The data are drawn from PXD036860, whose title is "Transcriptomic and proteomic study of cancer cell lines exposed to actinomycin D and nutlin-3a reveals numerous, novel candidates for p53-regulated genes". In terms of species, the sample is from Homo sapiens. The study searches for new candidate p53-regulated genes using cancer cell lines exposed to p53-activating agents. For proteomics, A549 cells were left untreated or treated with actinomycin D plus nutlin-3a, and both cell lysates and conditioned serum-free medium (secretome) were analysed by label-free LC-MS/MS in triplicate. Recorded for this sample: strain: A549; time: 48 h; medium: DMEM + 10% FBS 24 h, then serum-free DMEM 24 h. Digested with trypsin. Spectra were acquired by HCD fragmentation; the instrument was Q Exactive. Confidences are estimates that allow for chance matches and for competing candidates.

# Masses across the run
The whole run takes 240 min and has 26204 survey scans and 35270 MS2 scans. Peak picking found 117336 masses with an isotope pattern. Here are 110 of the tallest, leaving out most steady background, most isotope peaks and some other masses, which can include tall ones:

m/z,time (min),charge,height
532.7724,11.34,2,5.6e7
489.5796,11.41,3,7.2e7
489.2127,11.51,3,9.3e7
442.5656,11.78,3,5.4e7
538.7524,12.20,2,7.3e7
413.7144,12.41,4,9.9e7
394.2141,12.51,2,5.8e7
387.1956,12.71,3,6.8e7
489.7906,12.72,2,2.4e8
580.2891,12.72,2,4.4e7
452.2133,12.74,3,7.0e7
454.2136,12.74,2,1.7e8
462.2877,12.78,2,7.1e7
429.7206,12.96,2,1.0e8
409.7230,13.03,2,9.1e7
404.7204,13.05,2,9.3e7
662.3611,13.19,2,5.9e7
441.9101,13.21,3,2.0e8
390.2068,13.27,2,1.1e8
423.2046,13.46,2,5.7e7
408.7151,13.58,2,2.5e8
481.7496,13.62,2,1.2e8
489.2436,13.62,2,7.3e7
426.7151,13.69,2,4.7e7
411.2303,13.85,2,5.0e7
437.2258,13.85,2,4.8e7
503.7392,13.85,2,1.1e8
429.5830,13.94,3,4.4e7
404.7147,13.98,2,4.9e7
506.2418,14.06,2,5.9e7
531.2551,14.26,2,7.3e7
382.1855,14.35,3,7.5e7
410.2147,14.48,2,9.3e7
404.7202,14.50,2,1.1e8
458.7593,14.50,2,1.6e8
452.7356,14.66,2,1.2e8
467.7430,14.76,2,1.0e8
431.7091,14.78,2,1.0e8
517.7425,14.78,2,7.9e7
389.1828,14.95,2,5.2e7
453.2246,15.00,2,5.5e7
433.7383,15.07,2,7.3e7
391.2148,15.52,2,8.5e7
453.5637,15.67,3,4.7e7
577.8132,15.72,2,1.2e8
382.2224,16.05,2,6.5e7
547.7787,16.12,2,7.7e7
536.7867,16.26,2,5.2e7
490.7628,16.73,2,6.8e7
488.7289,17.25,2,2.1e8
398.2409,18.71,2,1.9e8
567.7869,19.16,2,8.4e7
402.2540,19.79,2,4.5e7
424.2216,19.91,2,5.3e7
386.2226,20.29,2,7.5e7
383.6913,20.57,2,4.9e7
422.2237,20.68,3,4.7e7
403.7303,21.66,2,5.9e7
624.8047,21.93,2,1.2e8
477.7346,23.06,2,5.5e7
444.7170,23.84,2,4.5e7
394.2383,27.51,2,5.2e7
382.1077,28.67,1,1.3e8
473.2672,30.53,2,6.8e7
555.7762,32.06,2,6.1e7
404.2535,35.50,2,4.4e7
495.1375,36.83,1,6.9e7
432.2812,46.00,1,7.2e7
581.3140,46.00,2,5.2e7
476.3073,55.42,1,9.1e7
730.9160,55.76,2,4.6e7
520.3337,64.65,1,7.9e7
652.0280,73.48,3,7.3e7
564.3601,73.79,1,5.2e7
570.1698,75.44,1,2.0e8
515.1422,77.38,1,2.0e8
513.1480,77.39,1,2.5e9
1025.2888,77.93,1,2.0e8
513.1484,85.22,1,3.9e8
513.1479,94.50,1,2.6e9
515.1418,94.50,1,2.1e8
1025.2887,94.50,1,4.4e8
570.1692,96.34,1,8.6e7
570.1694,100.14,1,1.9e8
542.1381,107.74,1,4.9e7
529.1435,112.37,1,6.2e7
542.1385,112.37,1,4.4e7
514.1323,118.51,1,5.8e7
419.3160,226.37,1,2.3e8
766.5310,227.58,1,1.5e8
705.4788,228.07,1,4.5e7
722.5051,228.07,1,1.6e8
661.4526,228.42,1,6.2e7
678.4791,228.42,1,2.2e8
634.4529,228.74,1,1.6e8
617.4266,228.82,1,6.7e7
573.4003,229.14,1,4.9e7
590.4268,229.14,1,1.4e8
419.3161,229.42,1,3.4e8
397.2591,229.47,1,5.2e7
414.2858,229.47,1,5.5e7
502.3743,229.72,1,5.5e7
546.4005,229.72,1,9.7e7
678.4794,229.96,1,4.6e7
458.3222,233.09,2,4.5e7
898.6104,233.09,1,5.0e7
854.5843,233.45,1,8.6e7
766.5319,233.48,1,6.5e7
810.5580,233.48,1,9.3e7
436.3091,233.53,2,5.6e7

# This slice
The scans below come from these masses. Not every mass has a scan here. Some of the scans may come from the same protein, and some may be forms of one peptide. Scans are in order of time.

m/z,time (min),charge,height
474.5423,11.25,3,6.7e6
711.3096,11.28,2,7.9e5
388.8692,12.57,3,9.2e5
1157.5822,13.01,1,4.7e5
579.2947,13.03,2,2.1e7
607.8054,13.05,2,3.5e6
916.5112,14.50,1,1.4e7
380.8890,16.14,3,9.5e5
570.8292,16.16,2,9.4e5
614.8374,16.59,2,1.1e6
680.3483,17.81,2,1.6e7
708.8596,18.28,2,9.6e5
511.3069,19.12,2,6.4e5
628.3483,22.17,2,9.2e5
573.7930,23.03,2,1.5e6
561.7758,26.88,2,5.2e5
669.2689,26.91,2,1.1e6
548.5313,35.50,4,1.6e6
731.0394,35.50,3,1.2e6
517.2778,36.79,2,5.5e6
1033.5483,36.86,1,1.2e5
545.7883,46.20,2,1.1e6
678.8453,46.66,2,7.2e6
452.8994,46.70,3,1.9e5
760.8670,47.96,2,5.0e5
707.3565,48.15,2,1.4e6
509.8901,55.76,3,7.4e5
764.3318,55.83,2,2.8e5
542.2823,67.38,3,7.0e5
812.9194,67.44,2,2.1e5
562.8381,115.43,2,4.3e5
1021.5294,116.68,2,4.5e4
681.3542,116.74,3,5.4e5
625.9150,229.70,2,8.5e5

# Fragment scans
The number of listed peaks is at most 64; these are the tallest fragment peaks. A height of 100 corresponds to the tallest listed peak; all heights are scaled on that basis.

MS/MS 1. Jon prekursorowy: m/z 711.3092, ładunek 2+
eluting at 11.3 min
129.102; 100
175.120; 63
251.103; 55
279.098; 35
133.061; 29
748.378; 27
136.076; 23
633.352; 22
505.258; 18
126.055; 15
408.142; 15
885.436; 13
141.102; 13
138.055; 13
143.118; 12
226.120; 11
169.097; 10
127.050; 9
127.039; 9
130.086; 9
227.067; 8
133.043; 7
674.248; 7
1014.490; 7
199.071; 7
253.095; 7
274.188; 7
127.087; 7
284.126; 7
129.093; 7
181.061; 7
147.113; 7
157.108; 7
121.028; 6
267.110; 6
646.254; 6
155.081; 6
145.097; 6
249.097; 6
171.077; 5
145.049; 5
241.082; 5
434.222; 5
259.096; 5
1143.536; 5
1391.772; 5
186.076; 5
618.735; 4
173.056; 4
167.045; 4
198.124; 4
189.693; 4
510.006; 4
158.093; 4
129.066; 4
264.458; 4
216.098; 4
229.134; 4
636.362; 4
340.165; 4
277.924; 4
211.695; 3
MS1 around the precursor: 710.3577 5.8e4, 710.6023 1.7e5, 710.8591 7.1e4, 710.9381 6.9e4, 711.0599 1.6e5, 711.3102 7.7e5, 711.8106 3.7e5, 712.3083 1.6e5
Peak labels: imm. C(cam) = 133.043 | imm. Y = 136.076 | y1-H2O = 157.108 | y1-NH3 = 158.093 | y1 = 175.120 | EE-H2O internal = 241.082 | EH-H2O internal = 249.097 | a2 = 251.103 | HD internal = 253.095 | EE internal = 259.096 | EH internal = 267.110 | y2 = 274.188 | b2 = 279.098 | b3 = 408.142 | y3 = 434.222 | y4 = 505.258 | y5 = 633.352 | b5 = 674.248 | y6 = 748.378 | y7 = 885.436 | y8 = 1014.490 | y9 = 1143.536
Candidate sequences:
- DYEEHDKAC[+57.0215]VR: 99%

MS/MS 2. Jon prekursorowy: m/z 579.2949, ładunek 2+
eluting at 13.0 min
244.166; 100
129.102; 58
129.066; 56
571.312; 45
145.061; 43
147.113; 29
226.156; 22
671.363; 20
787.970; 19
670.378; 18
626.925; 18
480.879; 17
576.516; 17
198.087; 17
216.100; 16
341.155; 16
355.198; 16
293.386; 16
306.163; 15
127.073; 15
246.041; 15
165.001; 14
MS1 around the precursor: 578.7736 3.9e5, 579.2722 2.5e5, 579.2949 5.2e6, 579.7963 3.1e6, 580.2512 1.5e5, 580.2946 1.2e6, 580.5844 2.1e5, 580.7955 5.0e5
Peak labels: b2 = 129.066 | y1-H2O = 129.102 | GS internal = 145.061 | y1 = 147.113 | b3-H2O = 198.087 | b3 = 216.100 | y2-H2O = 226.156 | y2 = 244.166 | y3-H2O = 355.198 | y5 = 571.312 | y6 = 670.378
Candidate sequences:
- AGSGSQVPTEPK: 99%

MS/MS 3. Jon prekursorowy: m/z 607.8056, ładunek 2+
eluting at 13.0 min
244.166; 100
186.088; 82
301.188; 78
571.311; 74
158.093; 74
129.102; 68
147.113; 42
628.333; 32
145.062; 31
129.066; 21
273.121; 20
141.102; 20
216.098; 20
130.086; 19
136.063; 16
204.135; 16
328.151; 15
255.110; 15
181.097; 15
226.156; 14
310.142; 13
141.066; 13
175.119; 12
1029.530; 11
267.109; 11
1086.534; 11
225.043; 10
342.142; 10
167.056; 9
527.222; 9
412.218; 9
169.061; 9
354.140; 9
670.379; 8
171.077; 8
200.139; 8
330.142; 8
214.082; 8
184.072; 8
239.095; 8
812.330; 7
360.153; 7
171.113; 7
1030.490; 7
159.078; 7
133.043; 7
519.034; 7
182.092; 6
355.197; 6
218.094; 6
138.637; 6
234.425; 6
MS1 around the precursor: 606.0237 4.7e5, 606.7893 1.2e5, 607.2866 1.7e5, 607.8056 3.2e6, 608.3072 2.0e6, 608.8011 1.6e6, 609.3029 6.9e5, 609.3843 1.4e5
Against scan 2, this peptide measures about 57.02 Da heavier. Recurring here: that scan's y1, y2, y5 and y6. Shifted by that mass: that scan's b2 to 186.088, b3 to 273.121.
Peak labels: b1 = 129.066 | y1-H2O = 129.102 | y1-NH3 = 130.086 | GS internal = 145.062 | y1 = 147.113 | a2 = 158.093 | b2 = 186.088 | SQ internal = 216.098 | y2-H2O = 226.156 | y2 = 244.166 | b3-H2O = 255.110 | b3 = 273.121 | PTE-H2O internal = 310.142 | PTE internal = 328.151 | b4 = 330.142 | y3-H2O = 355.197 | SGSQ internal = 360.153 | SQVP internal = 412.218 | b6-H2O = 527.222 | y5 = 571.311 | y6 = 670.379 | y10 = 1029.530 | y11 = 1086.534
Candidate sequences:
- [+57.0215]-AGSGSQVPTEPK: 90%

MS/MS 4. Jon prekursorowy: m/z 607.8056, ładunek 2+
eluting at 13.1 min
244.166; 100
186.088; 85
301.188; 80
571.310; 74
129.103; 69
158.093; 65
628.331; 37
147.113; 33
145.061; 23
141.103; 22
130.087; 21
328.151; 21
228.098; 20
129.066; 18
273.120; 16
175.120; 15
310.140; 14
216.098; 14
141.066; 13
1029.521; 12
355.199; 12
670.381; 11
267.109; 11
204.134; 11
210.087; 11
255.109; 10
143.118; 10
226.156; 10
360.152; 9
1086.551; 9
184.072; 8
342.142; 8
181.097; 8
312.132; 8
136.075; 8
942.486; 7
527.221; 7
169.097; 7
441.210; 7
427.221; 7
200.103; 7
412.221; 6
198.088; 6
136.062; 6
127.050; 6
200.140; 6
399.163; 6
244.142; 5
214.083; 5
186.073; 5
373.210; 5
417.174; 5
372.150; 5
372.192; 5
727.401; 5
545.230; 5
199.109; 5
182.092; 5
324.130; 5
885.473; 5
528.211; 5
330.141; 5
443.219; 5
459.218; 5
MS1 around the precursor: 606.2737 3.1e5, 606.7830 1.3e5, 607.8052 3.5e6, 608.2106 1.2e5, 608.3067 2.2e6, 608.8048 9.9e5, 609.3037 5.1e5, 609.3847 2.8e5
The same precursor as scan 3 and at about the same time. Recurring here: that scan's b3, b4, y1, y2, y5, y6, y10 and y11.
Peak labels: GS-H2O internal = 127.050 | b1 = 129.066 | y1-H2O = 129.103 | y1-NH3 = 130.087 | GS internal = 145.061 | y1 = 147.113 | a2 = 158.093 | PT-H2O internal = 181.097 | b2 = 186.088 | SQ-H2O internal = 198.088 | PT internal = 199.109 | SQ internal = 216.098 | y2-H2O = 226.156 | y2 = 244.166 | b3-H2O = 255.109 | b3 = 273.120 | PTE-H2O internal = 310.140 | b4-H2O = 312.132 | PTE internal = 328.151 | b4 = 330.141 | y3-H2O = 355.199 | SGSQ internal = 360.152 | GSQV internal = 372.192 | y3 = 373.210 | b5-H2O = 399.163 | SQVP internal = 412.221 | b5 = 417.174 | VPTE internal = 427.221 | b6-H2O = 527.221 | b6-NH3 = 528.211 | b6 = 545.230 | y5 = 571.310 | y6 = 670.381 | y8 = 885.473 | y9 = 942.486 | y10 = 1029.521 | y11 = 1086.551
Candidate sequences:
- [+57.0215]-AGSGSQVPTEPK: 90%

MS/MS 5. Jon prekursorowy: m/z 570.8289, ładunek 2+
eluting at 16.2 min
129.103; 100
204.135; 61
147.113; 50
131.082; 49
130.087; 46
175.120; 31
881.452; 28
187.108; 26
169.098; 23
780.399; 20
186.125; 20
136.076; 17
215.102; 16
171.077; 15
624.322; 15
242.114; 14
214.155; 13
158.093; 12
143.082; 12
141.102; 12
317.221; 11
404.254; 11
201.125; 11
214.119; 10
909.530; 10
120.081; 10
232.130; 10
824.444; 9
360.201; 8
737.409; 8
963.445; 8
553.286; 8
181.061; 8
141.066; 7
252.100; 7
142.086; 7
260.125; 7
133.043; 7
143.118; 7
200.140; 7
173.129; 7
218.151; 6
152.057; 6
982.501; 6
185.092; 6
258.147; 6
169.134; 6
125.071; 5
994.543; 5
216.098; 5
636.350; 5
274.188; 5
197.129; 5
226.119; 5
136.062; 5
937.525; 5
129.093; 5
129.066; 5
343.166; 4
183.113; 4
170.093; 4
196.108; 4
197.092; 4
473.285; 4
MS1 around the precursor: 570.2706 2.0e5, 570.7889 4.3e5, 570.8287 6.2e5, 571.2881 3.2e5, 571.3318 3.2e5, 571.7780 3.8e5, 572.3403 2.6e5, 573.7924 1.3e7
Peak labels: y1-H2O = 129.103 | y1-NH3 = 130.087 | y1 = 147.113 | y2-H2O = 186.125 | y2-NH3 = 187.108 | y2 = 204.135 | SIG internal = 258.147 | y3 = 317.221 | b8-H2O(2+) = 360.201 | y4 = 404.254 | b6 = 553.286 | b7 = 624.322 | b8 = 737.409 | b9 = 824.444 | y10-H2O = 909.530 | b10 = 937.525 | b11 = 994.543
Candidate sequences:
- RGGGPQAISIGK: 99%

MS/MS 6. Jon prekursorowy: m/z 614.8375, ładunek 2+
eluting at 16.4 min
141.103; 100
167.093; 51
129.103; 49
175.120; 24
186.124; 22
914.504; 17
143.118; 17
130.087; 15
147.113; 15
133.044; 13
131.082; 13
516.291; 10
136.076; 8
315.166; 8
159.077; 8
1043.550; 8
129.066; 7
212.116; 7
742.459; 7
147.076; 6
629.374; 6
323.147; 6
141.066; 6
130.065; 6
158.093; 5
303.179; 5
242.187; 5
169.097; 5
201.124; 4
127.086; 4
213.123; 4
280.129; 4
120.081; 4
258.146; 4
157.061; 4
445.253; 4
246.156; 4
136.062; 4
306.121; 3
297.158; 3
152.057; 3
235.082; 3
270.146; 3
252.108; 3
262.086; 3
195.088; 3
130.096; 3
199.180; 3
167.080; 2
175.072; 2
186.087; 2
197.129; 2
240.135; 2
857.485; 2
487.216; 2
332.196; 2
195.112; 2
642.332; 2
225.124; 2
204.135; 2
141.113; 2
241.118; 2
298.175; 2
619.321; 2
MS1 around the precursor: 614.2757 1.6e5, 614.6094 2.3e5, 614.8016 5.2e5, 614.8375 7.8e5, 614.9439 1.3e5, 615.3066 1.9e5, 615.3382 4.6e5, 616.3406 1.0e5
Peak labels: y1-NH3 = 158.093 | y1 = 175.120 | b1 = 186.124 | y2 = 246.156 | b2-H2O = 297.158 | b2 = 315.166 | y4 = 445.253 | b4 = 487.216 | y5 = 516.291 | y6 = 629.374 | y7 = 742.459 | y8 = 857.485 | y9 = 914.504 | y10 = 1043.550
Candidate sequences:
- [+57.0215]-KEGDLIAAQAR: 65%
- K[+57.0215]EGDLIAAQAR: 20%

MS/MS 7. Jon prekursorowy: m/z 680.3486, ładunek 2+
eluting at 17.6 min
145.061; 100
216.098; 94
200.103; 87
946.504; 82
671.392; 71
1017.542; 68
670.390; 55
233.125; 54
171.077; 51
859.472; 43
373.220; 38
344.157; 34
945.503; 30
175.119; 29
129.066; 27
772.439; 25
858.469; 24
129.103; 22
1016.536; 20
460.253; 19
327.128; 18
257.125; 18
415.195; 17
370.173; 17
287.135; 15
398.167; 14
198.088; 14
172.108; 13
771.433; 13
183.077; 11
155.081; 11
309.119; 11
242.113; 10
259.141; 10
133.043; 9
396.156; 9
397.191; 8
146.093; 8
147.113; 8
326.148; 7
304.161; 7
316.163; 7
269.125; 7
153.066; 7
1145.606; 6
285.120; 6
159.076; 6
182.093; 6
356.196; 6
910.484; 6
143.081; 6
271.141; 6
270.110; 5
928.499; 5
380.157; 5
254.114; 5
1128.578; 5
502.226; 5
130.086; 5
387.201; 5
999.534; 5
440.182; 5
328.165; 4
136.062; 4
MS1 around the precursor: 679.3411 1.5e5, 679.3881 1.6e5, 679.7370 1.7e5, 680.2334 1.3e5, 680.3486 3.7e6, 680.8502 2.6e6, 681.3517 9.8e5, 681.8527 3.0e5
Peak labels: GA internal = 129.066 | b2 = 145.061 | AS internal = 159.076 | AQ-CO internal = 172.108 | y1 = 175.119 | b3-H2O = 198.088 | AQ internal = 200.103 | b3 = 216.098 | GAQ internal = 257.125 | y2-NH3 = 259.141 | QAS-H2O internal = 269.125 | AQA internal = 271.141 | QAS internal = 287.135 | a4 = 316.163 | b4-H2O = 326.148 | b4-NH3 = 327.128 | GAQA internal = 328.165 | b4 = 344.157 | y3-NH3 = 356.196 | y3 = 373.220 | a5 = 387.201 | b5-NH3 = 398.167 | b5 = 415.195 | y4 = 460.253 | b6 = 502.226 | y6 = 670.390 | y7 = 771.433 | y8 = 858.469 | y9 = 945.503 | y10 = 1016.536
Candidate sequences:
- SGAQASSTPLSPTR: 99%

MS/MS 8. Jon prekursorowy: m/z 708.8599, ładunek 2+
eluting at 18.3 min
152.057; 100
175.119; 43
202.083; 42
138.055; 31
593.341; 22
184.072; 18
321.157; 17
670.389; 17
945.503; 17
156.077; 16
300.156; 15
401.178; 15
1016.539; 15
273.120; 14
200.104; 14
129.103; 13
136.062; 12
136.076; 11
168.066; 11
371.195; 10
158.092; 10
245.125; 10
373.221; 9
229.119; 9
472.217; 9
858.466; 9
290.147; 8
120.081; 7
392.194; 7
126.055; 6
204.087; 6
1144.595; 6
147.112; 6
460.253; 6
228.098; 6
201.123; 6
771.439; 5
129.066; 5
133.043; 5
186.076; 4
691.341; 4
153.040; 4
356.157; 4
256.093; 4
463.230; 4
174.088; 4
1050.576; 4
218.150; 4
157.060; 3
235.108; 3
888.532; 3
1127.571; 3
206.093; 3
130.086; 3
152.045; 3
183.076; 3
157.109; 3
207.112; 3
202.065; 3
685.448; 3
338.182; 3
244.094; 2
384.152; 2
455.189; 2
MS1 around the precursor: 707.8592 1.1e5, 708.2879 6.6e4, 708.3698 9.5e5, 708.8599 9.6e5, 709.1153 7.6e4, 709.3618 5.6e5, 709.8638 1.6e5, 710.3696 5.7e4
Compared with scan 7, this peptide measures about 57.02 Da heavier. The peaks in common include that scan's y1, y3, y4, y6, y7, y8, y9 and y10. Shifted by that mass: that scan's b2 to 202.083, b3 to 273.120, b4 to 401.178, b5 to 472.217.
Peak labels: y1-H2O = 157.109 | y1-NH3 = 158.092 | a2 = 174.088 | y1 = 175.119 | b2-H2O = 184.072 | b2 = 202.083 | a3 = 245.125 | b3 = 273.120 | y3 = 373.221 | b4-NH3 = 384.152 | b4 = 401.178 | b5-NH3 = 455.189 | y4 = 460.253 | b5 = 472.217 | y6 = 670.389 | y7 = 771.439 | y8 = 858.466 | y9 = 945.503 | y10 = 1016.539 | y11-NH3 = 1127.571 | y11 = 1144.595
Candidate sequences:
- [+57.0215]-SGAQASSTPLSPTR: 70%
- anything else: 30%

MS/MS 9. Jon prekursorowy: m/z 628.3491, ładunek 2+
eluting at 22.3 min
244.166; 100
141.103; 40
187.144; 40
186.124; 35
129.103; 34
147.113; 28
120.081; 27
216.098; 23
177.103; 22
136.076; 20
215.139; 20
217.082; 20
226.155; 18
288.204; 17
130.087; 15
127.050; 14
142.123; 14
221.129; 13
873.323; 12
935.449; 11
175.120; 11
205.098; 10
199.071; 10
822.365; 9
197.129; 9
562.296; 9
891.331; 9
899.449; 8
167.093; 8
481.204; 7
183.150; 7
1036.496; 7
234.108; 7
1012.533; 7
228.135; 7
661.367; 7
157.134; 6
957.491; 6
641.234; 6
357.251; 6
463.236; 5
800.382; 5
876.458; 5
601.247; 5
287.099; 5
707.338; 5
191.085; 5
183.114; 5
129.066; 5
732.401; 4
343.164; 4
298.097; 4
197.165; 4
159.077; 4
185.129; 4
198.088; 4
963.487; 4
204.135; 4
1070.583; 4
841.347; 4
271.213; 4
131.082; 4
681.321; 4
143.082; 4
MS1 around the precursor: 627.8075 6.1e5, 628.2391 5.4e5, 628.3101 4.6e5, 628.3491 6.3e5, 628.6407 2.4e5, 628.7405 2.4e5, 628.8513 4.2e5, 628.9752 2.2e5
Peak labels: y1-H2O = 129.103 | y1-NH3 = 130.087 | y1 = 147.113 | b1 = 186.124 | y2-H2O = 226.155 | y2 = 244.166 | a2 = 271.213 | NEV internal = 343.164 | y3 = 357.251 | b6 = 800.382 | b7 = 899.449 | y8 = 957.491 | b8 = 1012.533 | y9 = 1070.583
Candidate sequences:
- [+57.0215]-KLEENEVIPK: 55%
- K[+57.0215]LEENEVIPK: 35%

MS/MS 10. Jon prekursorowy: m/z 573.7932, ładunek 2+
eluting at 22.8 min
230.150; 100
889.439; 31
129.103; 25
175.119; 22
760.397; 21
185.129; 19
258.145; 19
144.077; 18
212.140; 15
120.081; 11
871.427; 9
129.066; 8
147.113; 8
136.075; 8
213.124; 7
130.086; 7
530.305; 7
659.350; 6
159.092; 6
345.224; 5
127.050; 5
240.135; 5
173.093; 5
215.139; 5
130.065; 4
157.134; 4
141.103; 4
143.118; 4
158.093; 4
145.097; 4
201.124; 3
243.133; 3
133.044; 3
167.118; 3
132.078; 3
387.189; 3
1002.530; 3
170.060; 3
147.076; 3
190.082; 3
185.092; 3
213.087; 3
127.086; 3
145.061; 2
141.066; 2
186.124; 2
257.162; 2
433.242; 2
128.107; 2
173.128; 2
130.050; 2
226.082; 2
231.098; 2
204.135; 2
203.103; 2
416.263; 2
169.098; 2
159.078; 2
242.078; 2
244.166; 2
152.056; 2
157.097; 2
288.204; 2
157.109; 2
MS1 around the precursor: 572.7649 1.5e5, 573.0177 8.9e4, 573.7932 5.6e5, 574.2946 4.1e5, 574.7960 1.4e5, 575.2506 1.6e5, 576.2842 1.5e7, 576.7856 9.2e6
Peak labels: AG internal = 129.066 | b1 = 145.061 | y1-H2O = 157.109 | y1-NH3 = 158.093 | y1 = 175.119 | ET-CO internal = 203.103 | ET-H2O internal = 213.087 | LE-CO internal = 215.139 | a2 = 230.150 | ET internal = 231.098 | b2-H2O = 240.135 | LE internal = 243.133 | b2 = 258.145 | y2 = 288.204 | y3 = 345.224 | b3 = 387.189 | y4 = 416.263 | y5 = 530.305 | y6 = 659.350 | y7 = 760.397 | y8-H2O = 871.427 | y8 = 889.439 | y9 = 1002.530
Candidate sequences:
- [+57.0215]-SLETENAGLR: 85%
- anything else: 15%

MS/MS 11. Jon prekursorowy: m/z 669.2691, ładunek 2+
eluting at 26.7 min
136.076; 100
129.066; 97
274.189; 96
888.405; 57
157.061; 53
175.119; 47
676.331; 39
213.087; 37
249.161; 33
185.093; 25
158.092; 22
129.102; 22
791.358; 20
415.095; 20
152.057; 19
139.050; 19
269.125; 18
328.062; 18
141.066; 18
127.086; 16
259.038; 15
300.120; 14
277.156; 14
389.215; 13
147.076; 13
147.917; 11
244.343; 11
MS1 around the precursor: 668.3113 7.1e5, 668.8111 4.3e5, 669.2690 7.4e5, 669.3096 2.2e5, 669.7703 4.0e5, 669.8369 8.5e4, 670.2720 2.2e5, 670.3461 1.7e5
Peak labels: y1-NH3 = 158.092 | y1 = 175.119 | y2 = 274.189 | SPD internal = 300.120 | y3 = 389.215 | y6 = 676.331 | y7 = 791.358 | y8 = 888.405
Candidate sequences:
- C[+57.0215]DSSPDSAEDVR: 99%

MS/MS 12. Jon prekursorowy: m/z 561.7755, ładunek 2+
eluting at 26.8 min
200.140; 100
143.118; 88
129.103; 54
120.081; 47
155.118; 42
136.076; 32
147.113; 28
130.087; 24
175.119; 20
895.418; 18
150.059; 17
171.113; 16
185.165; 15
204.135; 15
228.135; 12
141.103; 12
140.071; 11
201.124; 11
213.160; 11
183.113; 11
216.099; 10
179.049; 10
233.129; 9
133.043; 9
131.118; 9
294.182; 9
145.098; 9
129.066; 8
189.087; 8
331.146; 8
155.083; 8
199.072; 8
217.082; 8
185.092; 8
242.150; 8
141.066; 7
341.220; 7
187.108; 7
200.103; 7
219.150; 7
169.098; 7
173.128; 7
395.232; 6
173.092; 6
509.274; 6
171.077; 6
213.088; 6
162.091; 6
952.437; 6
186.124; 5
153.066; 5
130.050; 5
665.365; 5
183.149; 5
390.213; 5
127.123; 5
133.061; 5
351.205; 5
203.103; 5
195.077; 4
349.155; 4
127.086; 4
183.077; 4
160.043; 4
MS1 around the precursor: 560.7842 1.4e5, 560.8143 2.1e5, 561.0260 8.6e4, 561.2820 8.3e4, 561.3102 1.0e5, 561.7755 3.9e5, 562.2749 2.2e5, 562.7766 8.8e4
Peak labels: imm. F = 120.081 | b1 = 129.066 | y1-H2O = 129.103 | y1-NH3 = 130.087 | y1 = 147.113 | a2 = 200.140 | b2 = 228.135 | y2 = 294.182 | y3 = 395.232 | y4 = 509.274 | y6 = 665.365 | y8 = 895.418
Candidate sequences:
- [+57.0215]-AVDDGVNTFK: 80%
- anything else: 20%

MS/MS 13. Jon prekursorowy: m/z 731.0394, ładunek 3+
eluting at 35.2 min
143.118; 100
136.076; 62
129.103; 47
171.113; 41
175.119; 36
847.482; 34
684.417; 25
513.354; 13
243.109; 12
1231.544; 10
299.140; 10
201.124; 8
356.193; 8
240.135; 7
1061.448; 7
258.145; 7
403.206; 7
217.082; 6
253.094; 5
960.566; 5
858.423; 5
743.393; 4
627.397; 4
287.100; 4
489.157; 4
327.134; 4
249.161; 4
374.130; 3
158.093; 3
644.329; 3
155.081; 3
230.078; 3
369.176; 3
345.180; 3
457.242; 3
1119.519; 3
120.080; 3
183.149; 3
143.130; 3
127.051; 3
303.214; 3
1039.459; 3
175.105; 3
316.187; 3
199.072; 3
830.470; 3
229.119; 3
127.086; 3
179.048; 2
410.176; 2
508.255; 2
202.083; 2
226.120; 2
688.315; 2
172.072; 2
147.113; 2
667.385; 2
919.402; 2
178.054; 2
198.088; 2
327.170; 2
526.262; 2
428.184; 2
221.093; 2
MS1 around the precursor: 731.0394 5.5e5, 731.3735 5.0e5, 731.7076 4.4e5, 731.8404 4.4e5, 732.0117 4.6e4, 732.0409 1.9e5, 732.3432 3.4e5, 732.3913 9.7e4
Peak labels: imm. Y = 136.076 | a2 = 143.118 | y1-NH3 = 158.093 | b2 = 171.113 | GN internal = 172.072 | y1 = 175.119 | SE-H2O internal = 199.072 | EV-CO internal = 201.124 | ND-CO internal = 202.083 | SE internal = 217.082 | YG internal = 221.093 | EV internal = 229.119 | ND internal = 230.078 | b3-H2O = 240.135 | b3 = 258.145 | GND internal = 287.100 | y2 = 303.214 | SEK-H2O internal = 327.170 | SEK internal = 345.180 | b4-H2O = 369.176 | DSGN internal = 374.130 | y4 = 513.354 | y5 = 627.397 | b6 = 644.329 | y6-NH3 = 667.385 | y6 = 684.417 | b7 = 743.393 | y7 = 847.482 | b8 = 858.423 | y8 = 960.566 | b12 = 1231.544
Candidate sequences:
- AVSEKEVDSGNDIYGNPIKR: 99%

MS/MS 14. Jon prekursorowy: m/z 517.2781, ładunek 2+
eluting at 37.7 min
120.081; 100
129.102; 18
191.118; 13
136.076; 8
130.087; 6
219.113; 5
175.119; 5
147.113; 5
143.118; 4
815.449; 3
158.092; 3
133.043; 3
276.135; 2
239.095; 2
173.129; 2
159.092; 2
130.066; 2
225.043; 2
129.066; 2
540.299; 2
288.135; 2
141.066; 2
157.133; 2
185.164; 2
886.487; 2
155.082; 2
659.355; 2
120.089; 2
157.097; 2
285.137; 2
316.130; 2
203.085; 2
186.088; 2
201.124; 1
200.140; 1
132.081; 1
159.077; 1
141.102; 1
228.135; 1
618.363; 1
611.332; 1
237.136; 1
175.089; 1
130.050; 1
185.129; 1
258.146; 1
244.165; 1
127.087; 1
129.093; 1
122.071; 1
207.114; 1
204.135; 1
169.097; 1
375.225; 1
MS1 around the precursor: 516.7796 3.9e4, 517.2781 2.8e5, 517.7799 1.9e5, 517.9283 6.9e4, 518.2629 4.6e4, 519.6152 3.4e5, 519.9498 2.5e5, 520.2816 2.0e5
Peak labels: imm. F = 120.081 | AG internal = 129.066 | y1-H2O = 129.102 | y1-NH3 = 130.087 | y1 = 147.113 | GV internal = 157.097 | a2 = 191.118 | b2 = 219.113 | AGV internal = 228.135 | HV internal = 237.136 | y2-H2O = 258.146 | b3 = 276.135 | FH internal = 285.137 | y3 = 375.225 | y5 = 659.355 | y7 = 815.449 | y8 = 886.487
Candidate sequences:
- FAGVFHVEK: 99%

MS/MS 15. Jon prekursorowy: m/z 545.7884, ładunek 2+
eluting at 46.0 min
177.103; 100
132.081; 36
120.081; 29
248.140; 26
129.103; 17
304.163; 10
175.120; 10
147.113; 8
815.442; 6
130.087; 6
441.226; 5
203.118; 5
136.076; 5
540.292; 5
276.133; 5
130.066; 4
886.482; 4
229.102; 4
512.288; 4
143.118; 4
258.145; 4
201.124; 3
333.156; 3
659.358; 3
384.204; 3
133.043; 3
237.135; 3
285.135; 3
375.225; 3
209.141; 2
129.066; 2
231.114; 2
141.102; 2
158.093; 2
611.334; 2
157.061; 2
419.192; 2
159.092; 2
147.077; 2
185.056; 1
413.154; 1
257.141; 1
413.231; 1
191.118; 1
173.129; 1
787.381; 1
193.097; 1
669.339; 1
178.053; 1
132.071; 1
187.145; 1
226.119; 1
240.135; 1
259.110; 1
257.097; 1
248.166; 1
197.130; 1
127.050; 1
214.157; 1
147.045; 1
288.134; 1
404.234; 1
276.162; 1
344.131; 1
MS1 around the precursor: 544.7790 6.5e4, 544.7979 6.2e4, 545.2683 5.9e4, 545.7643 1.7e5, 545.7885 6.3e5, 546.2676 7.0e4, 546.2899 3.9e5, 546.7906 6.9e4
Relative to scan 14, this peptide measures about 57.02 Da heavier. Recurring here: that scan's y1, y3, y5, y7 and y8. Shifted by that mass: scan 14's b2 to 276.133, b3 to 333.156.
Peak labels: imm. F = 120.081 | AG internal = 129.066 | y1-H2O = 129.103 | y1-NH3 = 130.087 | y1 = 147.113 | a1 = 177.103 | HV-CO internal = 209.141 | HV internal = 237.135 | a2 = 248.140 | FH-CO internal = 257.141 | y2-H2O = 258.145 | b2 = 276.133 | FH internal = 285.135 | b3 = 333.156 | y3 = 375.225 | VFH internal = 384.204 | GVFH internal = 441.226 | y4 = 512.288 | y5 = 659.358 | y7 = 815.442 | y8 = 886.482
Candidate sequences:
- [+57.0215]-FAGVFHVEK: 90%

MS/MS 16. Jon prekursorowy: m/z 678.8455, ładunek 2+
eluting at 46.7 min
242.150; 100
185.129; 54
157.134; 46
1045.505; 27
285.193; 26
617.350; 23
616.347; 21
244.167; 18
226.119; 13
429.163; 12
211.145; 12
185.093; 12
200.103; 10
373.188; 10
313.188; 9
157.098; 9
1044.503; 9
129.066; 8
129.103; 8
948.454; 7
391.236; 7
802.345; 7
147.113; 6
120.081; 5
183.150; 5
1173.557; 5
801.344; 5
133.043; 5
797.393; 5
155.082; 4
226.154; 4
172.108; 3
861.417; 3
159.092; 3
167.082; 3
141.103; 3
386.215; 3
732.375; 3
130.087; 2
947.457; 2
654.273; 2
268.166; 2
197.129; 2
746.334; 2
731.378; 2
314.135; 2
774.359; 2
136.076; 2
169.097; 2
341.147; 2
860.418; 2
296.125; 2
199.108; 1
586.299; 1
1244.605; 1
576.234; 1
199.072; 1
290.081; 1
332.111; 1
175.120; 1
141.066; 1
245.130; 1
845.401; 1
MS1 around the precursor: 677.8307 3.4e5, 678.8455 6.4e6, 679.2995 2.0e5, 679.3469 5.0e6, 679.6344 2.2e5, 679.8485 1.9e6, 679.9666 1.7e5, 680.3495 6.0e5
Peak labels: imm. F = 120.081 | AG internal = 129.066 | y1-H2O = 129.103 | y1-NH3 = 130.087 | AP-CO internal = 141.103 | y1 = 147.113 | PS-CO internal = 157.098 | a2 = 157.134 | PS-H2O internal = 167.082 | AP internal = 169.097 | PS internal = 185.093 | b2 = 185.129 | AGA internal = 200.103 | PQ internal = 226.119 | y2-H2O = 226.154 | b3 = 242.150 | y2 = 244.167 | FP internal = 245.130 | a4 = 285.193 | PSE-H2O internal = 296.125 | b4 = 313.188 | PSE internal = 314.135 | SED internal = 332.111 | DPQ internal = 341.147 | PQF internal = 373.188 | y3 = 391.236 | PSED internal = 429.163 | y5 = 616.347 | PSEDPQ internal = 654.273 | y6 = 731.378 | y7 = 860.418 | y8 = 947.457 | y9 = 1044.503
Candidate sequences:
- LAGAPSEDPQFPK: 99%

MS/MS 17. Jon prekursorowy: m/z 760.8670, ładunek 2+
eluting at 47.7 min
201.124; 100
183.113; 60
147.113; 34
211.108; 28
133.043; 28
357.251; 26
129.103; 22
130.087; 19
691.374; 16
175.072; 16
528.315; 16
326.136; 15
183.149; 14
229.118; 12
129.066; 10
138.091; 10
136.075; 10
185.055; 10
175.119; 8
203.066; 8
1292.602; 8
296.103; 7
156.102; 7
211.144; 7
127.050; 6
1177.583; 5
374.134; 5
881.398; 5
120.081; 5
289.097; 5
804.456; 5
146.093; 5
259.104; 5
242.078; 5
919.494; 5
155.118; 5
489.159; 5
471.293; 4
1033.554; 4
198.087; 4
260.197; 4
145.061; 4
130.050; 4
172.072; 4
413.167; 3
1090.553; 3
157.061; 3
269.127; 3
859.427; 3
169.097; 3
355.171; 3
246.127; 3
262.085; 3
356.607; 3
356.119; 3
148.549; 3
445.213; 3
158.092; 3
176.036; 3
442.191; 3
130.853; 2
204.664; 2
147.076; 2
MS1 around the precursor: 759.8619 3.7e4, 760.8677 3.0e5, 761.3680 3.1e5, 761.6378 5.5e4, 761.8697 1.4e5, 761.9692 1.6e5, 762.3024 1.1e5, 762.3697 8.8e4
Peak labels: SG-H2O internal = 127.050 | y1-H2O = 129.103 | y1-NH3 = 130.087 | imm. Y = 136.075 | SG internal = 145.061 | y1 = 147.113 | GN internal = 172.072 | DS-CO internal = 175.072 | PI-CO internal = 183.149 | DS-H2O internal = 185.055 | a2 = 201.124 | DS internal = 203.066 | b2-H2O = 211.108 | PI internal = 211.144 | b2 = 229.118 | SGN internal = 259.104 | y2 = 260.197 | GNP internal = 269.127 | b3-H2O = 326.136 | y3 = 357.251 | DSGN internal = 374.134 | b4-H2O = 413.167 | y4 = 471.293 | y5 = 528.315 | y6 = 691.374 | y7 = 804.456 | y8 = 919.494 | y10 = 1090.553 | y11 = 1177.583 | y12 = 1292.602
Candidate sequences:
- EVDSGNDIYGNPIK: 99%

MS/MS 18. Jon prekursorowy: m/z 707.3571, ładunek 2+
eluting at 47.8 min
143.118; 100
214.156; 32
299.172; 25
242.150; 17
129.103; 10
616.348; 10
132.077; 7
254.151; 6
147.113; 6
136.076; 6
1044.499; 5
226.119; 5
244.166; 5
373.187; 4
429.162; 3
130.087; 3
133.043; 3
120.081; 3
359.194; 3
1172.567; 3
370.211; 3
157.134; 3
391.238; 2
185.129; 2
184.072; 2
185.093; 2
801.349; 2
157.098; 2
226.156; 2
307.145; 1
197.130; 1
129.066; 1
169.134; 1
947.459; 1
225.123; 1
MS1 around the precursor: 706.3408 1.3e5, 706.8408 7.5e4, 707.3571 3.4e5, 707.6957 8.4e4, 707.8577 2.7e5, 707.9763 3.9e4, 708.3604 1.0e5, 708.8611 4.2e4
Compared with scan 16, the neutral mass is about 57.02 Da heavier. Shared peaks include scan 16's y1, y2, y3, y5, y8 and y9. Shifted by that mass: scan 16's b2 to 242.150, b3 to 299.172, b4 to 370.211.
Peak labels: imm. F = 120.081 | AG internal = 129.066 | y1-H2O = 129.103 | y1-NH3 = 130.087 | a1 = 143.118 | y1 = 147.113 | PS-CO internal = 157.098 | PS internal = 185.093 | a2 = 214.156 | PQ internal = 226.119 | y2-H2O = 226.156 | b2 = 242.150 | y2 = 244.166 | b3 = 299.172 | b4 = 370.211 | PQF internal = 373.187 | y3 = 391.238 | PSED internal = 429.162 | y5 = 616.348 | y8 = 947.459 | y9 = 1044.499 | y11 = 1172.567
Candidate sequences:
- [+57.0215]-LAGAPSEDPQFPK: 70%
- anything else: 30%

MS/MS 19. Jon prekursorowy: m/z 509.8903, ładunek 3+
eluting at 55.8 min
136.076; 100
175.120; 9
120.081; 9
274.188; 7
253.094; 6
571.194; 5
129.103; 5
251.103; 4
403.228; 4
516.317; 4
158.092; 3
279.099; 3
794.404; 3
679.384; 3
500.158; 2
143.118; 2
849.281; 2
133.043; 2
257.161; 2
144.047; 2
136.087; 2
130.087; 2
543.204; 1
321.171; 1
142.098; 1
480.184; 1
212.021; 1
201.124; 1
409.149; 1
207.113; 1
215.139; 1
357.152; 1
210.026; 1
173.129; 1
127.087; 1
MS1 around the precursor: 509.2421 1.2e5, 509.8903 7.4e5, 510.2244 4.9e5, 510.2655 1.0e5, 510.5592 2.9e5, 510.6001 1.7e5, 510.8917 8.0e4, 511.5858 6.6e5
Peak labels: imm. C(cam) = 133.043 | imm. Y = 136.076 | y1-NH3 = 158.092 | y1 = 175.120 | YD-CO internal = 251.103 | b2 = 253.094 | y2-NH3 = 257.161 | y2 = 274.188 | YD internal = 279.099 | y3 = 403.228 | b4 = 500.158 | y4 = 516.317 | a5 = 543.204 | b5 = 571.194 | y5 = 679.384 | y6 = 794.404 | b7 = 849.281
Candidate sequences:
- HDSC[+57.0215]AYDYLEVR: 99%

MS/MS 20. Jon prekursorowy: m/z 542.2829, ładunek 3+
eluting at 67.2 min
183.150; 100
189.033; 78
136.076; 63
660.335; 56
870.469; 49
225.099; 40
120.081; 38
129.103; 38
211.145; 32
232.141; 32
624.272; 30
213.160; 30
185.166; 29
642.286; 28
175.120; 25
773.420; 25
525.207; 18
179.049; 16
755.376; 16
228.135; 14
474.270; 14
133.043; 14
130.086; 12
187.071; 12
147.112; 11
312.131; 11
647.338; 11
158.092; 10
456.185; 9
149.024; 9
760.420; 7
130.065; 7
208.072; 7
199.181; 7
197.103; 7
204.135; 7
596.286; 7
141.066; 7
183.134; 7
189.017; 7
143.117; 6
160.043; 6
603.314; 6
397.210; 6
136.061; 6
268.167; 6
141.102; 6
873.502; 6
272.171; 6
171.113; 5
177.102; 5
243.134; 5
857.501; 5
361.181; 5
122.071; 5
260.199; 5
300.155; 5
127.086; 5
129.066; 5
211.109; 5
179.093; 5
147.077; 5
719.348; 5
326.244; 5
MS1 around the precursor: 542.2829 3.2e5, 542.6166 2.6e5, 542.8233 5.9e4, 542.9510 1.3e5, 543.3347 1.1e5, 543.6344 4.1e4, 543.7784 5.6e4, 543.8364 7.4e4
Peak labels: y1-NH3 = 158.092 | y1 = 175.120 | a2 = 197.103 | b2 = 225.099 | y2 = 232.141 | PLG internal = 268.167 | LGE internal = 300.155 | b3 = 312.131 | y3 = 361.181 | PLGE internal = 397.210 | b5 = 456.185 | y4 = 474.270 | b6-H2O = 525.207 | y5 = 603.314 | b7-H2O = 624.272 | b7 = 642.286 | y6 = 660.335 | b8 = 755.376 | y7 = 773.420 | y8 = 870.469
Candidate sequences:
- SHSSGSVLPLGELEGR: 99%

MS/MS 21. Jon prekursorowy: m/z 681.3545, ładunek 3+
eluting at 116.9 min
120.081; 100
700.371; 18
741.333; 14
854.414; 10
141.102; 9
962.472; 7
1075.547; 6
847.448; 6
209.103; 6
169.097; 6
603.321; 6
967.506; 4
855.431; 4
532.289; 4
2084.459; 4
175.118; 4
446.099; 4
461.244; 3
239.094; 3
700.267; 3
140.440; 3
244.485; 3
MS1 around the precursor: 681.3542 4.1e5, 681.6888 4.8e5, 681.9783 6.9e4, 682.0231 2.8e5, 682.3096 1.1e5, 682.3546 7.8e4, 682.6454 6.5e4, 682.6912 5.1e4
Peak labels: imm. F = 120.081 | PA-CO internal = 141.102 | PA internal = 169.097 | y1 = 175.118 | b2 = 209.103 | y5 = 461.244 | y6 = 532.289 | y7 = 603.321 | y8 = 700.371 | b7 = 741.333 | y9 = 847.448 | b8 = 854.414 | y10 = 962.472 | b9 = 967.506 | y11 = 1075.547
Candidate sequences:
- AHFSPSNIILDFPAAGSAAR: 99%

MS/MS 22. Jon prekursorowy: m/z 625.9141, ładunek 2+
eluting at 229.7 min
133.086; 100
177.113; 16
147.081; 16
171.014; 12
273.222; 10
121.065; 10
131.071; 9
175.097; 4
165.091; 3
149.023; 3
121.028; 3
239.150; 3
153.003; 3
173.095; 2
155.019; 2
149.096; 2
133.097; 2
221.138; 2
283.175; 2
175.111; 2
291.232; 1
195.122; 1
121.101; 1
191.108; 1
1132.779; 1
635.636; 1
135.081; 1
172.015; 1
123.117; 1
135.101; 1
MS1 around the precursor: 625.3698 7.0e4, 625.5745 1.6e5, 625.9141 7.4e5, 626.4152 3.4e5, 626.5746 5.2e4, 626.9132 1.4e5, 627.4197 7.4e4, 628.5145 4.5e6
Peak labels: none
Candidate sequences: no reliable match

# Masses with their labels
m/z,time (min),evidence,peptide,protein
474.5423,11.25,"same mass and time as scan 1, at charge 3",DYEEHDKAC[+57.0215]VR,CSF1
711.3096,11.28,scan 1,DYEEHDKAC[+57.0215]VR,CSF1
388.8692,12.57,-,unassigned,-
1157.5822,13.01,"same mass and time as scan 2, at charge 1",AGSGSQVPTEPK,SDC4
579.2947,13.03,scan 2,AGSGSQVPTEPK,SDC4
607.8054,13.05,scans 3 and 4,[+57.0215]-AGSGSQVPTEPK,SDC4
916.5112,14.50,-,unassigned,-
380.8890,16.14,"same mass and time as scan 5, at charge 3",RGGGPQAISIGK,BMP1 (or a close relative)
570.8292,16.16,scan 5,RGGGPQAISIGK,BMP1 (or a close relative)
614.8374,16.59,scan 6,[+57.0215]-KEGDLIAAQAR (site uncertain),LMNA
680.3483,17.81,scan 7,SGAQASSTPLSPTR,LMNA
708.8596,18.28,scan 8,[+57.0215]-SGAQASSTPLSPTR (uncertain),"LMNA, if the peptide is right"
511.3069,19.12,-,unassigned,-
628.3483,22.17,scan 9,[+57.0215]-KLEENEVIPK (site uncertain),SDC4
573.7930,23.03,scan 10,[+57.0215]-SLETENAGLR,LMNA
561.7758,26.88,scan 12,[+57.0215]-AVDDGVNTFK (uncertain),"CCT8, if the peptide is right"
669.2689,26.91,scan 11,C[+57.0215]DSSPDSAEDVR,"AHSG of Bos taurus, a contaminant"
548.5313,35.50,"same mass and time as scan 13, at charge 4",AVSEKEVDSGNDIYGNPIKR,TIMP2
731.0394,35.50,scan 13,AVSEKEVDSGNDIYGNPIKR,TIMP2
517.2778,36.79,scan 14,FAGVFHVEK,CD44
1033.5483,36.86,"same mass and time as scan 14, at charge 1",FAGVFHVEK,CD44
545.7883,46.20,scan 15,[+57.0215]-FAGVFHVEK,CD44
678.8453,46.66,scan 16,LAGAPSEDPQFPK,QSOX1
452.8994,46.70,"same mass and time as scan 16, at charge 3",LAGAPSEDPQFPK,QSOX1
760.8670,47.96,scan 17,EVDSGNDIYGNPIK,TIMP2
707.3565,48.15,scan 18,[+57.0215]-LAGAPSEDPQFPK (uncertain),"QSOX1, if the peptide is right"
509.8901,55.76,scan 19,HDSC[+57.0215]AYDYLEVR,BMP1 (or a close relative)
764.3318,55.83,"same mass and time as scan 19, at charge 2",HDSC[+57.0215]AYDYLEVR,BMP1 (or a close relative)
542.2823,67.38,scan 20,SHSSGSVLPLGELEGR,CSF1
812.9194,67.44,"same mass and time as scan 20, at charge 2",SHSSGSVLPLGELEGR,CSF1
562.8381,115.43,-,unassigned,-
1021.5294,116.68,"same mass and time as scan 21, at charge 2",AHFSPSNIILDFPAAGSAAR,QSOX1
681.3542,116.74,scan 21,AHFSPSNIILDFPAAGSAAR,QSOX1
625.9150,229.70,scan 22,unassigned,-

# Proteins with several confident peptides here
- Scans 1 and 20: 2 peptides of Macrophage colony-stimulating factor 1 (CSF1, P09603). These scans cover residues 126-136 and 428-443 of its 554 residues.
- Scans 2, 3, 4 and 9: 2 peptides of Syndecan-4 (SDC4, P31431). These scans cover residues 93-114 of its 198 residues.
- Scans 5 and 19: 2 peptides of Bone morphogenetic protein 1 (BMP1, P13497). These scans cover residues 192-203 and 485-496 of its 986 residues. Each could also come from a close relative.
- Scans 6, 7 and 10: 3 peptides of Prelamin-A/C (LMNA, P02545). These scans cover residues 12-25, 51-60 and 123-133 of its 664 residues. Scan 8 may belong here too.
- Scans 13 and 17: 2 peptides of Metalloproteinase inhibitor 2 (TIMP2, P16035). These scans cover residues 49-68 of its 220 residues.
- Scans 16 and 21: 2 peptides of Sulfhydryl oxidase 1 (QSOX1, O00391). These scans cover residues 488-500 and 533-552 of its 747 residues. Scan 18 may belong here too.